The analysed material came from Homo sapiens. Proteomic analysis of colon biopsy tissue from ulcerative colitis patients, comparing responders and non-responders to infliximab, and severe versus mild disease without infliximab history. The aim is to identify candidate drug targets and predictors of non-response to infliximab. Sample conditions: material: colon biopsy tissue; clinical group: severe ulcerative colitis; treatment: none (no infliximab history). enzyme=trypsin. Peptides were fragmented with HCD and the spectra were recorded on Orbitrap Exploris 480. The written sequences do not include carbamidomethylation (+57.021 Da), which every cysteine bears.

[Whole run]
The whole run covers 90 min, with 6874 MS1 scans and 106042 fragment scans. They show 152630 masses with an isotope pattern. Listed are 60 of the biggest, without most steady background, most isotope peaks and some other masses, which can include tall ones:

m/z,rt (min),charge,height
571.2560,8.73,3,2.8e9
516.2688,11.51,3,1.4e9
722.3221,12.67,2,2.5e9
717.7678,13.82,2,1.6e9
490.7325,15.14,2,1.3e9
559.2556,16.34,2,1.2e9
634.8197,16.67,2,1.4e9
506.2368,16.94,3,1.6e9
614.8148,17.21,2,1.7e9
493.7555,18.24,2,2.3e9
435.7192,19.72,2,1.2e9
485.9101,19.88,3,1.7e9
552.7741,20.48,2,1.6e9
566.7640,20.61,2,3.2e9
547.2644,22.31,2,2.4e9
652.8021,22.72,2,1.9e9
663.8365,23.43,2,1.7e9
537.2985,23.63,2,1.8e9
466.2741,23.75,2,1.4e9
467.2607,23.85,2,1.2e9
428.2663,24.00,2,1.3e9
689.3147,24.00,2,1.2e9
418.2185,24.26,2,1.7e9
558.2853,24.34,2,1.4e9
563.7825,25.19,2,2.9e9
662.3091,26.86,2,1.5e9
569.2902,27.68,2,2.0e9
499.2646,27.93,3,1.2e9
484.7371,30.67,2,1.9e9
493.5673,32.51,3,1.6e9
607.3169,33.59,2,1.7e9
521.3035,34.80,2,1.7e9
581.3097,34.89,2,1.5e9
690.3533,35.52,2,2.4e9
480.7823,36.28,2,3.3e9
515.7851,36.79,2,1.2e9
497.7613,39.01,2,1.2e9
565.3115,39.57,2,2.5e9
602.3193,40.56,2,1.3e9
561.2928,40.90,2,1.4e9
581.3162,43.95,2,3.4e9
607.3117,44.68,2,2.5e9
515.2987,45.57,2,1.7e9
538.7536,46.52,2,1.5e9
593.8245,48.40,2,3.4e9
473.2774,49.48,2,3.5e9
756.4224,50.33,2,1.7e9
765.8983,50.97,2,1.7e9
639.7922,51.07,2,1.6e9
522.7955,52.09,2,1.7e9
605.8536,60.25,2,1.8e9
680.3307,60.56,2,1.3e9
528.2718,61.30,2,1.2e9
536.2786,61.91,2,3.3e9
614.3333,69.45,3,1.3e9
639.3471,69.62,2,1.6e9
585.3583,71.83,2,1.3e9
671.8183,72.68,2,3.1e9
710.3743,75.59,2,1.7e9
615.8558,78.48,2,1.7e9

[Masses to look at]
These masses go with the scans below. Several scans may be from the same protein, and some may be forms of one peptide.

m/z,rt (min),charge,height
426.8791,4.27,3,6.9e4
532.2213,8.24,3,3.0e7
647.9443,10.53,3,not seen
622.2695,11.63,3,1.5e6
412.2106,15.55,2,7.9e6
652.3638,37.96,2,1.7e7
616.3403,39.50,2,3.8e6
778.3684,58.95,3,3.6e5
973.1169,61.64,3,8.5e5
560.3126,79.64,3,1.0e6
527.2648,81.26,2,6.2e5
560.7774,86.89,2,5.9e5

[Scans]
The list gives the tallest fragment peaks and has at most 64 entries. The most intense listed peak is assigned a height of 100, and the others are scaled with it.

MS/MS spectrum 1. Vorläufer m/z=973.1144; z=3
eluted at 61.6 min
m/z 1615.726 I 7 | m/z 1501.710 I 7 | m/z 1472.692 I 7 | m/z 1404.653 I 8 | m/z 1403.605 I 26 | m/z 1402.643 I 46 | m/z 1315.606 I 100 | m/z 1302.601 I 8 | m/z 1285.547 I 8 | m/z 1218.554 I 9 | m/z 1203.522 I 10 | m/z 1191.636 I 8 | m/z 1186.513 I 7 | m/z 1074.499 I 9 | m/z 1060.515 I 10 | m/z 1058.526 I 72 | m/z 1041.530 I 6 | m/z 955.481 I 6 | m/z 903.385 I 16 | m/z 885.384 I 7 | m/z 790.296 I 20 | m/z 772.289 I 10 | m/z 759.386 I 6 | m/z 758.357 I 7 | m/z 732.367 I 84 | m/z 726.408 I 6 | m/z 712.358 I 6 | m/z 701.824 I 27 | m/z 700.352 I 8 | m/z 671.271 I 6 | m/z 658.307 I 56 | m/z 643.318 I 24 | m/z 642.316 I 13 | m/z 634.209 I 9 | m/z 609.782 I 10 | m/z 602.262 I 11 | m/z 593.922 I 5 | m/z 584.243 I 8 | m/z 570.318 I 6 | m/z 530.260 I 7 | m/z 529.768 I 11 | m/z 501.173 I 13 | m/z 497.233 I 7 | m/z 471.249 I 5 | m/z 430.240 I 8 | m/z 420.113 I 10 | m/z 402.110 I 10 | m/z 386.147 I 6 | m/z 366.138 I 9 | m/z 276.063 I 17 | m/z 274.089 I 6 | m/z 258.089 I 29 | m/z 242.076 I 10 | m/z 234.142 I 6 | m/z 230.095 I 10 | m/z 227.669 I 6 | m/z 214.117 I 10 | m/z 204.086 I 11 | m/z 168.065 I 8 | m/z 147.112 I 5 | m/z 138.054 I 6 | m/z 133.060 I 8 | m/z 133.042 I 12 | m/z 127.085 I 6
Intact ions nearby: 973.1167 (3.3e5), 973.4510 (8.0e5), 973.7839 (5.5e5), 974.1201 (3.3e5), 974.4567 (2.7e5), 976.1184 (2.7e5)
Suggested sequence: DCGSVDGVIK[Carbamyl]EVNVSPCPTQPCQLSK (probable, 90%)
Source protein: NPC intracellular cholesterol transporter 2 (NPC2, P61916)
Labelled peaks: y11 = 1315.61 | y6 = 732.37 | y9 = 1058.53 | y11++ = 658.31 | y12 = 1402.64 | int. PC = 258.09 | y12++ = 701.82 | b8 = 790.30 | b2 = 276.06 | b9 = 903.39 | b5-H2O = 501.17 | C(cam) immonium = 133.04 | y9++ = 529.77 | b11++ = 602.26 | int. PC-CO = 230.10 | b8-H2O = 772.29 | b4-H2O = 402.11 | y10++ = 609.78 | int. VN = 214.12 | b11 = 1203.52 | b4 = 420.11 | y10 = 1218.55 | b10 = 1074.50 | b6 = 634.21 | int. PCPTQ = 584.24 | b12-NH3 = 1285.55 | b12 = 1302.60 | y14 = 1615.73 | b14++ = 758.36 | b9-H2O = 885.38 | b11-NH3 = 1186.51 | y13 = 1501.71 | int. QPC = 386.15 | y2 = 234.14 | y1 = 147.11

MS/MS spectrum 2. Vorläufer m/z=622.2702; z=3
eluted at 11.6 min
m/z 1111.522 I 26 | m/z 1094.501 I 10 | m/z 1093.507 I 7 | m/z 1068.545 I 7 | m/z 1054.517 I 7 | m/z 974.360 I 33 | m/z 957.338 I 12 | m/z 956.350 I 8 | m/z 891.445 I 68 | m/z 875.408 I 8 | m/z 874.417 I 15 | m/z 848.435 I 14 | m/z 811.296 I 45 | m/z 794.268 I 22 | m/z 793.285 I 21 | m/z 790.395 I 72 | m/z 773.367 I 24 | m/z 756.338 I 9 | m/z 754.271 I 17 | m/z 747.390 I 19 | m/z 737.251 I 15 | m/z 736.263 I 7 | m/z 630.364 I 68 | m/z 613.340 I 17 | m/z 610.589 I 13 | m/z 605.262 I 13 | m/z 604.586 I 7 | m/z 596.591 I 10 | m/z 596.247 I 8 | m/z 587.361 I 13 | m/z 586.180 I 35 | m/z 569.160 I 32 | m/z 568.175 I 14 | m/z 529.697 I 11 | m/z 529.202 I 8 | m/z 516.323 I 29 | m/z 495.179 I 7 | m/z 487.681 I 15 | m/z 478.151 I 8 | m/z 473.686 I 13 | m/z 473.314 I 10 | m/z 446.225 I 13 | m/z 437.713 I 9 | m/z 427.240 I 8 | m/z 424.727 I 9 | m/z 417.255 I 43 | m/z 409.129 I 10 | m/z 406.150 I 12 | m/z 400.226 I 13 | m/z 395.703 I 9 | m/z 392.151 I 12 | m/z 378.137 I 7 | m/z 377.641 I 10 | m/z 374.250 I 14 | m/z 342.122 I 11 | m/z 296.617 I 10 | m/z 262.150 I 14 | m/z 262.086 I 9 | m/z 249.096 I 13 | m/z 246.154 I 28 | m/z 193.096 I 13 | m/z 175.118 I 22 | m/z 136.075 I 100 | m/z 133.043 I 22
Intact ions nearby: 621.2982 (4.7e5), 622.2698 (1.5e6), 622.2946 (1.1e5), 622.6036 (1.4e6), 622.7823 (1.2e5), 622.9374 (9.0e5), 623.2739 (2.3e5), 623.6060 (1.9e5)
Suggested sequence: QHCCPAGYTCNVK[Carbamyl]AR (probable, 90%)
Source protein: Progranulin (GRN, P28799)
Labelled peaks: Y immonium = 136.08 | y6 = 790.40 | y7 = 891.45 | y5 = 630.36 | b7 = 811.30 | y3 = 417.26 | b4 = 586.18 | b8 = 974.36 | b4-NH3 = 569.16 | y4 = 516.32 | y2 = 246.15 | y9 = 1111.52 | y6-NH3 = 773.37 | y1 = 175.12 | b7-NH3 = 794.27 | C(cam) immonium = 133.04 | b7-H2O = 793.29 | y5-NH3 = 613.34 | b6 = 754.27 | y7-NH3 = 874.42 | b6-NH3 = 737.25 | b8++ = 487.68 | b4-H2O = 568.18 | y3-NH3 = 400.23 | y7++ = 446.23 | b2-NH3 = 249.10 | b8-NH3 = 957.34 | b7++ = 406.15 | b5++ = 342.12 | b9-NH3++ = 529.70 | b3-NH3 = 409.13 | b6++ = 377.64 | y9-NH3 = 1094.50 | y7-NH3++ = 437.71 | y6++ = 395.70 | int. TC = 262.09 | b8-H2O = 956.35 | b9-H2O++ = 529.20 | y8 = 1054.52 | b6-H2O = 736.26 | y9-H2O = 1093.51

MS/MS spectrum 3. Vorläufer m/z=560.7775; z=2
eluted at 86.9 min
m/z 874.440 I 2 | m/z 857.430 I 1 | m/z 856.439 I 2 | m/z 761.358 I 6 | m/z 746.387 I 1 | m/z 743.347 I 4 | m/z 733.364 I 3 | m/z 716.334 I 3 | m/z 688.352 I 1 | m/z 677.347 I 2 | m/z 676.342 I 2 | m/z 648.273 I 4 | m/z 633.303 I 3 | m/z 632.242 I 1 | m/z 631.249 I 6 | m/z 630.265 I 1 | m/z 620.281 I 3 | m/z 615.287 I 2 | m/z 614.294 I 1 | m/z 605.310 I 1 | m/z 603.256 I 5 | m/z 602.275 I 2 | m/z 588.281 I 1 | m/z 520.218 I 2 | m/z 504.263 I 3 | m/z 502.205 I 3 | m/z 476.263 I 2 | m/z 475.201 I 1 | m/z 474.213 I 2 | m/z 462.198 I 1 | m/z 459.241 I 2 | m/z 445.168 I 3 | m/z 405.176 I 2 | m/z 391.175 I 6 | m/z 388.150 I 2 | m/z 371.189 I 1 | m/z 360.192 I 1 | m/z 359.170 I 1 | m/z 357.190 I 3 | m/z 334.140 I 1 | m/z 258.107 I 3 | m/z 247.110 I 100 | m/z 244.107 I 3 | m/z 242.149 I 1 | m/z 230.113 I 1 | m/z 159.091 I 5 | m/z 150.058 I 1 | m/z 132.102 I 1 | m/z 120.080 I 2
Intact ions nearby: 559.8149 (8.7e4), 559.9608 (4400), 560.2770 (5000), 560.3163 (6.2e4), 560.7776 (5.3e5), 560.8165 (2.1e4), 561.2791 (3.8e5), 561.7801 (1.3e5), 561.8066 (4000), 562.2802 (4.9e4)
Suggested sequence: QEFGWLIPM (confident, 99%)
Source protein: Liver carboxylesterase 1 (CES1, P23141)
Labelled peaks: y2 = 247.11 | b6 = 761.36 | b5-NH3 = 631.25 | int. FGW = 391.18 | W immonium = 159.09 | b5 = 648.27 | b6-H2O = 743.35 | int. GWL = 357.19 | b2 = 258.11 | b4-NH3 = 445.17 | a6 = 733.36 | a5 = 620.28 | int. GW = 244.11 | F immonium = 120.08 | b7 = 874.44 | int. EFGW = 520.22 | b7-H2O = 856.44 | b3-NH3 = 388.15 | b3 = 405.18 | int. EFG = 334.14 | b4 = 462.20 | b5-H2O = 630.27 | y3 = 360.19 | y1 = 150.06 | a2 = 230.11

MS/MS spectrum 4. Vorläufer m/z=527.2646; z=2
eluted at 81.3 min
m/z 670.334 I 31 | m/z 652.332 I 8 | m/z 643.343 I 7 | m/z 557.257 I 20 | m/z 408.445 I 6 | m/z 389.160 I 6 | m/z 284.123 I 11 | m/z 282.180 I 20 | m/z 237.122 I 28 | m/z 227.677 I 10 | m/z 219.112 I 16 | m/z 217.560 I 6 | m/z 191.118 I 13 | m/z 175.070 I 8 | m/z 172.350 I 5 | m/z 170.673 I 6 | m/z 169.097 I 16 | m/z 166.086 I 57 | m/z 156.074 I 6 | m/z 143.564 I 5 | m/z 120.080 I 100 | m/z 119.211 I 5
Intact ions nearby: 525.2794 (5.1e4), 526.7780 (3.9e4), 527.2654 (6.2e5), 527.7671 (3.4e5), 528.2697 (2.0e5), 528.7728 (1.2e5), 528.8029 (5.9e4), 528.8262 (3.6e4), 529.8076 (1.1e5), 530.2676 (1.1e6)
Suggested sequence: SSVDPAIFAF (confident, 99%)
Source protein: von Willebrand factor A domain-containing protein 5A (VWA5A, O00534)
Labelled peaks: F immonium = 120.08 | y1 = 166.09 | b7 = 670.33 | y2 = 237.12 | int. PAI = 282.18 | b6 = 557.26 | y2-H2O = 219.11 | int. PA = 169.10 | int. DPA = 284.12 | b7-H2O = 652.33 | b2 = 175.07 | b4 = 389.16

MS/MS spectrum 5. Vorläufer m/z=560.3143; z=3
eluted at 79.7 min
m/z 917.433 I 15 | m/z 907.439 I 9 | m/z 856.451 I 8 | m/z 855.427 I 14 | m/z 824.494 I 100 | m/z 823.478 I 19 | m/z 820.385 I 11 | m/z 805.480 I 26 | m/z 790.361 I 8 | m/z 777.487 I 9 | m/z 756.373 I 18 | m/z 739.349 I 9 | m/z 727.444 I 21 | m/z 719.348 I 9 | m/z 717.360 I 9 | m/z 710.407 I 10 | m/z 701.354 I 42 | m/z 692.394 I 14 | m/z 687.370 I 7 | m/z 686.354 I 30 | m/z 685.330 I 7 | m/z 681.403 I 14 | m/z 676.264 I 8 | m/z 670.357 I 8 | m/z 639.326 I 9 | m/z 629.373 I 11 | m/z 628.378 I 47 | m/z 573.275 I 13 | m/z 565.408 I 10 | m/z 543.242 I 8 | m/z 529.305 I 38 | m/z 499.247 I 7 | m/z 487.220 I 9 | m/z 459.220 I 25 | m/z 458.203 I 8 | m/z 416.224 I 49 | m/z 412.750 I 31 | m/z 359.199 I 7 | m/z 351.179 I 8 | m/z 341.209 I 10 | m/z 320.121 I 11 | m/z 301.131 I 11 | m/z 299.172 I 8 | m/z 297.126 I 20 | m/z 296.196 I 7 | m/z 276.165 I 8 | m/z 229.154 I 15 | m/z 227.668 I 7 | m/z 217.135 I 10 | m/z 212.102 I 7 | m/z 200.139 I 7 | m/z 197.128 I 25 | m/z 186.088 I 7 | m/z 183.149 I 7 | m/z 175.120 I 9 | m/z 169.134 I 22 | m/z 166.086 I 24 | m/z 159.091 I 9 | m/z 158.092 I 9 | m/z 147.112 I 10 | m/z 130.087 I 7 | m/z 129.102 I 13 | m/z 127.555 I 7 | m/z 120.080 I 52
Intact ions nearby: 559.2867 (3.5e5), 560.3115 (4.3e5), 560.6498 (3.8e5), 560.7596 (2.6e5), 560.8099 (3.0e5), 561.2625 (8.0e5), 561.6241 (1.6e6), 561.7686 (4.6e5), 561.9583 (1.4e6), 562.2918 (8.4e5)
Suggested sequence: NALEAWAVPVVLGPSR (confident, 99%)
Source protein: 3-galactosyl-N-acetylglucosaminide 4-alpha-L-fucosyltransferase FUT3 (FUT3, P21217) (or a close relative)
Labelled peaks: y8 = 824.49 | y4 = 416.22 | y6 = 628.38 | y5 = 529.31 | y8++ = 412.75 | y7 = 727.44 | b7 = 756.37 | b8 = 855.43 | y7-NH3 = 710.41 | y1 = 175.12 | a2 = 158.09 | b7-NH3 = 739.35 | W immonium = 159.09 | b3 = 299.17 | int. EAWA = 458.20 | y3 = 359.20 | b5 = 499.25 | b2 = 186.09 | int. VPV = 296.20 | b6 = 685.33

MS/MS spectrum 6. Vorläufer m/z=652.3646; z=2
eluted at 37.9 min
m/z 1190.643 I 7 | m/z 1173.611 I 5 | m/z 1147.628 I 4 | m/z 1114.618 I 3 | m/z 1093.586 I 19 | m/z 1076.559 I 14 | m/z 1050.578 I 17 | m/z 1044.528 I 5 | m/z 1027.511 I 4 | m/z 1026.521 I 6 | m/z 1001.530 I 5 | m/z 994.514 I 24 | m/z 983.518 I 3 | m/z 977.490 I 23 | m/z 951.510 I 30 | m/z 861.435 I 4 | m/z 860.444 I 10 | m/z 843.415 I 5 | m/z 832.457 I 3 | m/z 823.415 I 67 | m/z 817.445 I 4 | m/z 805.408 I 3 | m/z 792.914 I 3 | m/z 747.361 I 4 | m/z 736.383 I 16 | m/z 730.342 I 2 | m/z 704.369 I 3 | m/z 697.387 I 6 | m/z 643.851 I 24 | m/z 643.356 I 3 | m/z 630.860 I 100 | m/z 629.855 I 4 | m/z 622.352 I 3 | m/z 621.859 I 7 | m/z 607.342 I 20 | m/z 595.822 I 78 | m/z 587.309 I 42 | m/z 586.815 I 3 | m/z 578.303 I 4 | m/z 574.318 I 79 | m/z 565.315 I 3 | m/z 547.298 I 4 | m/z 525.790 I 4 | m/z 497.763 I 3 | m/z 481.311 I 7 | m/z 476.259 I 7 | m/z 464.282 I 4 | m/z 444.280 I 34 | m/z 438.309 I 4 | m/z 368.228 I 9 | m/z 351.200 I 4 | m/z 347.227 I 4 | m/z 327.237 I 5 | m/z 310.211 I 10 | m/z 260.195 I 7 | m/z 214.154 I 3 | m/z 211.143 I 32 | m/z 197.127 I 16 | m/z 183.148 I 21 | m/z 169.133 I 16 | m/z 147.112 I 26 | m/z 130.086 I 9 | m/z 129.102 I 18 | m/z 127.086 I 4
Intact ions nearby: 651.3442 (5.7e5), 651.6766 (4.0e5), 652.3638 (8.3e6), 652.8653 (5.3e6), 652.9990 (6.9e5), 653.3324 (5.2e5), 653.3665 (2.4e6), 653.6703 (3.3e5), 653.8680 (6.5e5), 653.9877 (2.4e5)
Suggested sequence: LPVK[Carbamyl]SEYPSIK (probable, 90%)
Source protein: NPC intracellular cholesterol transporter 2 (NPC2, P61916)
Labelled peaks: y10++ = 595.82 | y7 = 823.42 | y10-NH3++ = 587.31 | y4 = 444.28 | b2 = 211.14 | y1 = 147.11 | precursor-NH3++ = 643.85 | y8 = 994.51 | y8-NH3 = 977.49 | a2 = 183.15 | y5 = 607.34 | y9 = 1093.59 | y1-H2O = 129.10 | int. PV-CO = 169.13 | y6 = 736.38 | int. PV = 197.13 | y9-NH3 = 1076.56 | b3 = 310.21 | b7 = 860.44 | int. PVK[Carbamyl] = 368.23 | y1-NH3 = 130.09 | b4 = 481.31 | y10 = 1190.64 | y2 = 260.20 | b9-H2O = 1026.52 | b6 = 697.39 | b9 = 1044.53 | y10-NH3 = 1173.61 | b7-NH3 = 843.42 | b4-NH3 = 464.28 | y9++ = 547.30 | int. PVK[Carbamyl]SEY = 747.36 | b9-NH3 = 1027.51 | y3 = 347.23 | precursor-H2O++ = 643.36 | y7-H2O = 805.41 | y10-H2O++ = 586.82 | a7 = 832.46 | y8++ = 497.76

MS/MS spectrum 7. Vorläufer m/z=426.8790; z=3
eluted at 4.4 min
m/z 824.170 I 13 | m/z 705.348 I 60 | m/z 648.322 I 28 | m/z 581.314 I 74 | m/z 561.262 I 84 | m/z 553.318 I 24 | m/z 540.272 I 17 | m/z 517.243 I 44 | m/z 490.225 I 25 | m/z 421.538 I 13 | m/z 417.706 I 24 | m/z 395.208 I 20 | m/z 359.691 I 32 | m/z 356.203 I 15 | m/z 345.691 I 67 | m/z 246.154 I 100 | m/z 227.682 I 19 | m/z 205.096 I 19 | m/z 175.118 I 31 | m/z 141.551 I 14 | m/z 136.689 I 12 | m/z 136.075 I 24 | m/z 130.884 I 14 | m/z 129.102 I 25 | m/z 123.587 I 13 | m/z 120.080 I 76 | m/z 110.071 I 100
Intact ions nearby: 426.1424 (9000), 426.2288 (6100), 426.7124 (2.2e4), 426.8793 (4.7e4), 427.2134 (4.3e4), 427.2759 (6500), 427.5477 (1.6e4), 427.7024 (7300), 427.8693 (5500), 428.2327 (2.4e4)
Suggested sequence: AQRPGAHAEDAR (confident, 99%)
Source protein: Tyrosine-protein phosphatase non-receptor type 18 (PTPN18, Q99952)
Labelled peaks: y2 = 246.15 | H immonium = 110.07 | y5 = 561.26 | b6 = 581.31 | b10++ = 517.24 | b7++ = 359.69 | y1 = 175.12 | y4 = 490.23 | a6 = 553.32 | b8++ = 395.21 | y10++ = 540.27 | b3 = 356.20

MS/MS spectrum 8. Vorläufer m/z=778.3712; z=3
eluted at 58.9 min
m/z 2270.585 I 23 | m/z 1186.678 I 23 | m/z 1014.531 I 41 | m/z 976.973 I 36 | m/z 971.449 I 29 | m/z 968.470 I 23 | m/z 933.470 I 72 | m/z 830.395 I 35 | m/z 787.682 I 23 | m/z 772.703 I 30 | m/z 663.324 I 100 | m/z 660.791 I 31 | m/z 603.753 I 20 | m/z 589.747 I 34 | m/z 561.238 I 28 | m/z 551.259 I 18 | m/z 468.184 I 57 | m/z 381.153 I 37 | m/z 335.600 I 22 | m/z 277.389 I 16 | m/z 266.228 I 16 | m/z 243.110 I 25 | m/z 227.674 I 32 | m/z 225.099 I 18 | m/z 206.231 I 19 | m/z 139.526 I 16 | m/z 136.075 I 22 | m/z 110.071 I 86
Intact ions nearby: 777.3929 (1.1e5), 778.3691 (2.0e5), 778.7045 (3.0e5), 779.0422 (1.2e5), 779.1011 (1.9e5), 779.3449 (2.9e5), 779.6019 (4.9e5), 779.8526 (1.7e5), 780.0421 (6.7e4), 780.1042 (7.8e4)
Suggested sequence: DQHSPGFGENHLVQLIYHQN (probable, 90%)
Source protein: von Willebrand factor A domain-containing protein 5A (VWA5A, O00534)
Labelled peaks: H immonium = 110.07 | y16++ = 933.47 | b4 = 468.18 | y8 = 1014.53 | b3 = 381.15 | y17++ = 976.97 | b15++ = 830.40 | precursor-NH3+++ = 772.70 | y4 = 561.24 | y2-H2O = 243.11 | b17++ = 968.47 | Y immonium = 136.08 | b11++ = 603.75 | int. HS = 225.10

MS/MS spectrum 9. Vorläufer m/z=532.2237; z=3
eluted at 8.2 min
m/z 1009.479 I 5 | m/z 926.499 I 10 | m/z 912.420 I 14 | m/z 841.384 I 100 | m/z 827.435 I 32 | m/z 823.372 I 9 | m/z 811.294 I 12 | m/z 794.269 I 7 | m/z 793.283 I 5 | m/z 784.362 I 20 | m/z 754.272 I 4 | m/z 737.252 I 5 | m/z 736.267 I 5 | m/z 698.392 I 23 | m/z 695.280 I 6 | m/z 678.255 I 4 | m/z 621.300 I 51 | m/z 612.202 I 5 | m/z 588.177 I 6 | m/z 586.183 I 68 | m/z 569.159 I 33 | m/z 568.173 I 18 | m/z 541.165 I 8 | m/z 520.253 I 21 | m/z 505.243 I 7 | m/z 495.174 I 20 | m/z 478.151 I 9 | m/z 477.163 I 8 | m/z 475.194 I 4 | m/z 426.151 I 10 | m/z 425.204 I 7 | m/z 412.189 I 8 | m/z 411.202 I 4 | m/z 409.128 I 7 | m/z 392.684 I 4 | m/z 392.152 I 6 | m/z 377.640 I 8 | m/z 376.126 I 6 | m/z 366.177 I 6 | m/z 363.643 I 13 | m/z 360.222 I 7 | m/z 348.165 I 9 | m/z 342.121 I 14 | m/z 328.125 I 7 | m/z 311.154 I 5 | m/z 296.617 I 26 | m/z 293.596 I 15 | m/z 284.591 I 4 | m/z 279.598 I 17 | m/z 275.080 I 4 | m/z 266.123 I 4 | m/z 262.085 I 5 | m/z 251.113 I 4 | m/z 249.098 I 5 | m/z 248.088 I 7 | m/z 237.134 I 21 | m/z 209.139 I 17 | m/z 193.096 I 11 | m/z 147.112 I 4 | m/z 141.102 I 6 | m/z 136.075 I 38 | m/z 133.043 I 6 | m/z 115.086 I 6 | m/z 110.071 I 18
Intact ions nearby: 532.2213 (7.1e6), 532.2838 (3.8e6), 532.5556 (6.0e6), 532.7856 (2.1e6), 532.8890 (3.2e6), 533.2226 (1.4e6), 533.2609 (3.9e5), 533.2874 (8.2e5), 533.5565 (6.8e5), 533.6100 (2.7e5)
Compared with scan 2, this peptide measures about 270.14 Da lighter. Shared peaks include that scan's b4, b5++, b6, b6++ and b7. Shifted by that mass, divided by the ion's charge: that scan's y3 to 147.11 (y1 here), y5 to 360.22 (y3 here), y6 to 520.25 (y4 here), y7 to 621.30 (y5 here), y7++ to 311.15 (y5++ here).
Suggested sequence: QHCCPAGYTCNVK (confident, 99%)
Source protein: Progranulin (GRN, P28799)
Labelled peaks: y7 = 841.38 | b4 = 586.18 | y5 = 621.30 | Y immonium = 136.08 | b4-NH3 = 569.16 | y4 = 520.25 | y6 = 784.36 | H immonium = 110.07 | b4-H2O = 568.17 | b4++ = 293.60 | y8 = 912.42 | b5++ = 342.12 | b7 = 811.29 | b3 = 426.15 | y7-H2O = 823.37 | y7-H2O++ = 412.19 | b6++ = 377.64 | y3 = 360.22 | y9++ = 505.24 | b3-NH3 = 409.13 | b7-NH3 = 794.27 | int. TCN = 376.13 | C(cam) immonium = 133.04 | b6-H2O = 736.27 | b2-NH3 = 249.10 | int. TC = 262.09 | y9 = 1009.48 | b7-H2O = 793.28 | y5++ = 311.15 | b6-NH3 = 737.25 | b2 = 266.12 | b4-H2O++ = 284.59 | b6 = 754.27 | int. TCNV = 475.19 | y6++ = 392.68 | int. CN = 275.08 | y1 = 147.11
Looks chimeric with: HVEPGNAAIR, charge 2, m/z 532.28; its peaks: b2 = 237.13 | b3 = 366.18 | y7 = 698.39 | y8 = 827.44 | y9 = 926.50

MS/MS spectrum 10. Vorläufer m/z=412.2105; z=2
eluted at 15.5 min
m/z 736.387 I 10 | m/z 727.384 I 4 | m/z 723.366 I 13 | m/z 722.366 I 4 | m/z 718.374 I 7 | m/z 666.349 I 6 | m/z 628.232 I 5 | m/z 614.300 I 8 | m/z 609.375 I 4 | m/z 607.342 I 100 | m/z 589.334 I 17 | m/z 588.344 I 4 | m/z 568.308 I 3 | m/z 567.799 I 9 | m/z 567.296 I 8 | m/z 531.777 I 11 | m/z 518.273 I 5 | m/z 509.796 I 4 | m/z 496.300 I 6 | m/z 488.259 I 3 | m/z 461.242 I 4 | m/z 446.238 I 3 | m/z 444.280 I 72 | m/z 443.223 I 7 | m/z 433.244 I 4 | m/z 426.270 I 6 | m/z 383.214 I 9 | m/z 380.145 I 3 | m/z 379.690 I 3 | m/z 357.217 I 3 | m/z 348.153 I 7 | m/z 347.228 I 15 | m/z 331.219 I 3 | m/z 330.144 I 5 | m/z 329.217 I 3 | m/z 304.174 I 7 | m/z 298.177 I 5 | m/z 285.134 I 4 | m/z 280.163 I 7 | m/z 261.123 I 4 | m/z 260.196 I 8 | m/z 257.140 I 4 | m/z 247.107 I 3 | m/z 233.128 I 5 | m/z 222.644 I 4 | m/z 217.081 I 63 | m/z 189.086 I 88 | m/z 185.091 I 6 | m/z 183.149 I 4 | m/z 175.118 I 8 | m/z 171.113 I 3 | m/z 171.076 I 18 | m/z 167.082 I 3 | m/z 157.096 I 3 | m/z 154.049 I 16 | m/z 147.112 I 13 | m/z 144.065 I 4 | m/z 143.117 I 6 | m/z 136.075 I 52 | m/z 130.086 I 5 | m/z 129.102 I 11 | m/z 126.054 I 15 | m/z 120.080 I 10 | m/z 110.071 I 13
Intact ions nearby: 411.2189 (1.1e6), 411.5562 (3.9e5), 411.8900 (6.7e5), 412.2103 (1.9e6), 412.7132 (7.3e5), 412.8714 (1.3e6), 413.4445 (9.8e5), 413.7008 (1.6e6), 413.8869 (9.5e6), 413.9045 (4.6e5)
Against scan 6, the neutral mass is about 480.31 Da lighter. Shared peaks include that scan's y1, y2, y3, y4, y5 and y6. Moved by the same mass: that scan's b6 to 217.08 (b2 here), b7 to 380.15 (b3 here).
Suggested sequence: SEYPSIK (confident, 99%)
Source protein: NPC intracellular cholesterol transporter 2 (NPC2, P61916)
Labelled peaks: y5 = 607.34 | a2 = 189.09 | y4 = 444.28 | b2 = 217.08 | Y immonium = 136.08 | y5-H2O = 589.33 | y3 = 347.23 | y1 = 147.11 | y1-H2O = 129.10 | y6 = 736.39 | y2 = 260.20 | y6-H2O = 718.37 | int. PSI-H2O = 280.16 | y5++ = 304.17 | int. YPS = 348.15 | y4-H2O = 426.27 | int. PS = 185.09 | int. YPS-H2O = 330.14 | int. PSI = 298.18 | int. YP-CO = 233.13 | y1-NH3 = 130.09 | int. YP = 261.12 | y4++ = 222.64 | int. PS-CO = 157.10 | int. PS-H2O = 167.08 | b3 = 380.15 | y3-H2O = 329.22

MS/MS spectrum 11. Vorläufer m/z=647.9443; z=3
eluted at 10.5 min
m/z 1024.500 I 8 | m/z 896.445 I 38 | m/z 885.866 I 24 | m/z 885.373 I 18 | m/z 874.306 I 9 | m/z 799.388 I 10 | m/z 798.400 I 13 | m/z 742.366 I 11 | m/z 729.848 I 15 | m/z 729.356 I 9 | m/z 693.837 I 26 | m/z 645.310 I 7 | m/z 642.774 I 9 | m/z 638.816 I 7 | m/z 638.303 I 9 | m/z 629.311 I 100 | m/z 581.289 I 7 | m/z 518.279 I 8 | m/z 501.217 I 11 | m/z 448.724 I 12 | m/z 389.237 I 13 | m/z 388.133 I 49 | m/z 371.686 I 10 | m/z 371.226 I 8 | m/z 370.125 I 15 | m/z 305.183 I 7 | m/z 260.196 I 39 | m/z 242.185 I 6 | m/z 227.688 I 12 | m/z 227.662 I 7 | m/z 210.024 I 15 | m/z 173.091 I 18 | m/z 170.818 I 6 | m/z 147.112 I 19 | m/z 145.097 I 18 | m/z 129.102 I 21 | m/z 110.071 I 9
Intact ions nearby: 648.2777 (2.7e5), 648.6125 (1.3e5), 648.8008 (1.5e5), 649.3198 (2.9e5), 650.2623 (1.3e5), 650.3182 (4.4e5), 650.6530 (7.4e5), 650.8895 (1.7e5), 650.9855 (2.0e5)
Suggested sequence: unidentified

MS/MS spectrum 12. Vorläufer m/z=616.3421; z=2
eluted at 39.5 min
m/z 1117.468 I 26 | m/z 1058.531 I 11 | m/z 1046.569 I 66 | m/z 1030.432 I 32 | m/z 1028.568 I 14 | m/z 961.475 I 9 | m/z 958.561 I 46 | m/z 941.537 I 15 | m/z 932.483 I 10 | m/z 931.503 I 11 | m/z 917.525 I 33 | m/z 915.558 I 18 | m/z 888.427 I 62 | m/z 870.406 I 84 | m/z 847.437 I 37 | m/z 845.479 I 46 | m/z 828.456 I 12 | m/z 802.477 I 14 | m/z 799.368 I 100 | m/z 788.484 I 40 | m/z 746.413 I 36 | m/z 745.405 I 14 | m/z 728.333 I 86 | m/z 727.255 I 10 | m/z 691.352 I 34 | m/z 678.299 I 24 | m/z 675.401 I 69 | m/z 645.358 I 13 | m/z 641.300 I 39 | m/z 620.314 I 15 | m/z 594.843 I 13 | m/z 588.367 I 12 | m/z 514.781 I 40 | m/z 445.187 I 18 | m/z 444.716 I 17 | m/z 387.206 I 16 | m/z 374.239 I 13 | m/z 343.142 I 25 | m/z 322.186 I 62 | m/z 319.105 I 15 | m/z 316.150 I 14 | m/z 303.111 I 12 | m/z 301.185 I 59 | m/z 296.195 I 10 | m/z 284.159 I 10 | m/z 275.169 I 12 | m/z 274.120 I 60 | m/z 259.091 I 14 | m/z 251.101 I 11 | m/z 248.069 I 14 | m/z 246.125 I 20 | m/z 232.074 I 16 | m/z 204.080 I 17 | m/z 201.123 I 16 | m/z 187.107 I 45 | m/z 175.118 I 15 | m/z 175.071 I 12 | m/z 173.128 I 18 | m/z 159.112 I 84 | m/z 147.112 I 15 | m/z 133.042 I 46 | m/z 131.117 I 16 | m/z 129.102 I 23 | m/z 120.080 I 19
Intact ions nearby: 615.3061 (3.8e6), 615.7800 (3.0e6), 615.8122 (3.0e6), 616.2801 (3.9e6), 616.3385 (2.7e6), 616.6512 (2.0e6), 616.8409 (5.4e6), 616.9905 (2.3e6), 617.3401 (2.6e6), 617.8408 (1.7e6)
Suggested sequence: ICIVTK[Carbamyl]EGIR (probable, 90%)
Source protein: Proteasome subunit beta type-1 (PSMB1, P20618)
Labelled peaks: b2 = 274.12 | C(cam) immonium = 133.04 | y7 = 845.48 | y8 = 958.56 | y6 = 746.41 | a2 = 246.13 | b3 = 387.21 | y1 = 175.12 | y8-NH3 = 941.54 | y5 = 645.36 | y7-NH3 = 828.46

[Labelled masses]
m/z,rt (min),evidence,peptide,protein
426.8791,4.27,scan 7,AQRPGAHAEDAR,PTPN18
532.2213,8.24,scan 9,QHCCPAGYTCNVK,GRN
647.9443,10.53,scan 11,unassigned,-
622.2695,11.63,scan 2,QHCCPAGYTCNVK[Carbamyl]AR,GRN
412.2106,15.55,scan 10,SEYPSIK,NPC2
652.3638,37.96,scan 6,LPVK[Carbamyl]SEYPSIK,NPC2
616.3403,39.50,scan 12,ICIVTK[Carbamyl]EGIR,PSMB1
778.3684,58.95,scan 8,DQHSPGFGENHLVQLIYHQN,VWA5A
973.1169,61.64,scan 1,DCGSVDGVIK[Carbamyl]EVNVSPCPTQPCQLSK,NPC2
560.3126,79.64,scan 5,NALEAWAVPVVLGPSR,FUT3 (or a close relative)
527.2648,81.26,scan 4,SSVDPAIFAF,VWA5A
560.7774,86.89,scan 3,QEFGWLIPM,CES1

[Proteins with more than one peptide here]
- Scans 1, 6 and 10: 3 peptides of NPC intracellular cholesterol transporter 2 (NPC2, P61916). These scans cover residues 26-51 and 113-123 of its 151 residues.
- Scans 2 and 9: 2 peptides of Progranulin (GRN, P28799). These scans cover residues 479-493 of its 593 residues.
- Scans 4 and 8: 2 peptides of von Willebrand factor A domain-containing protein 5A (VWA5A, O00534). These scans cover residues 670-689 and 777-786 of its 786 residues.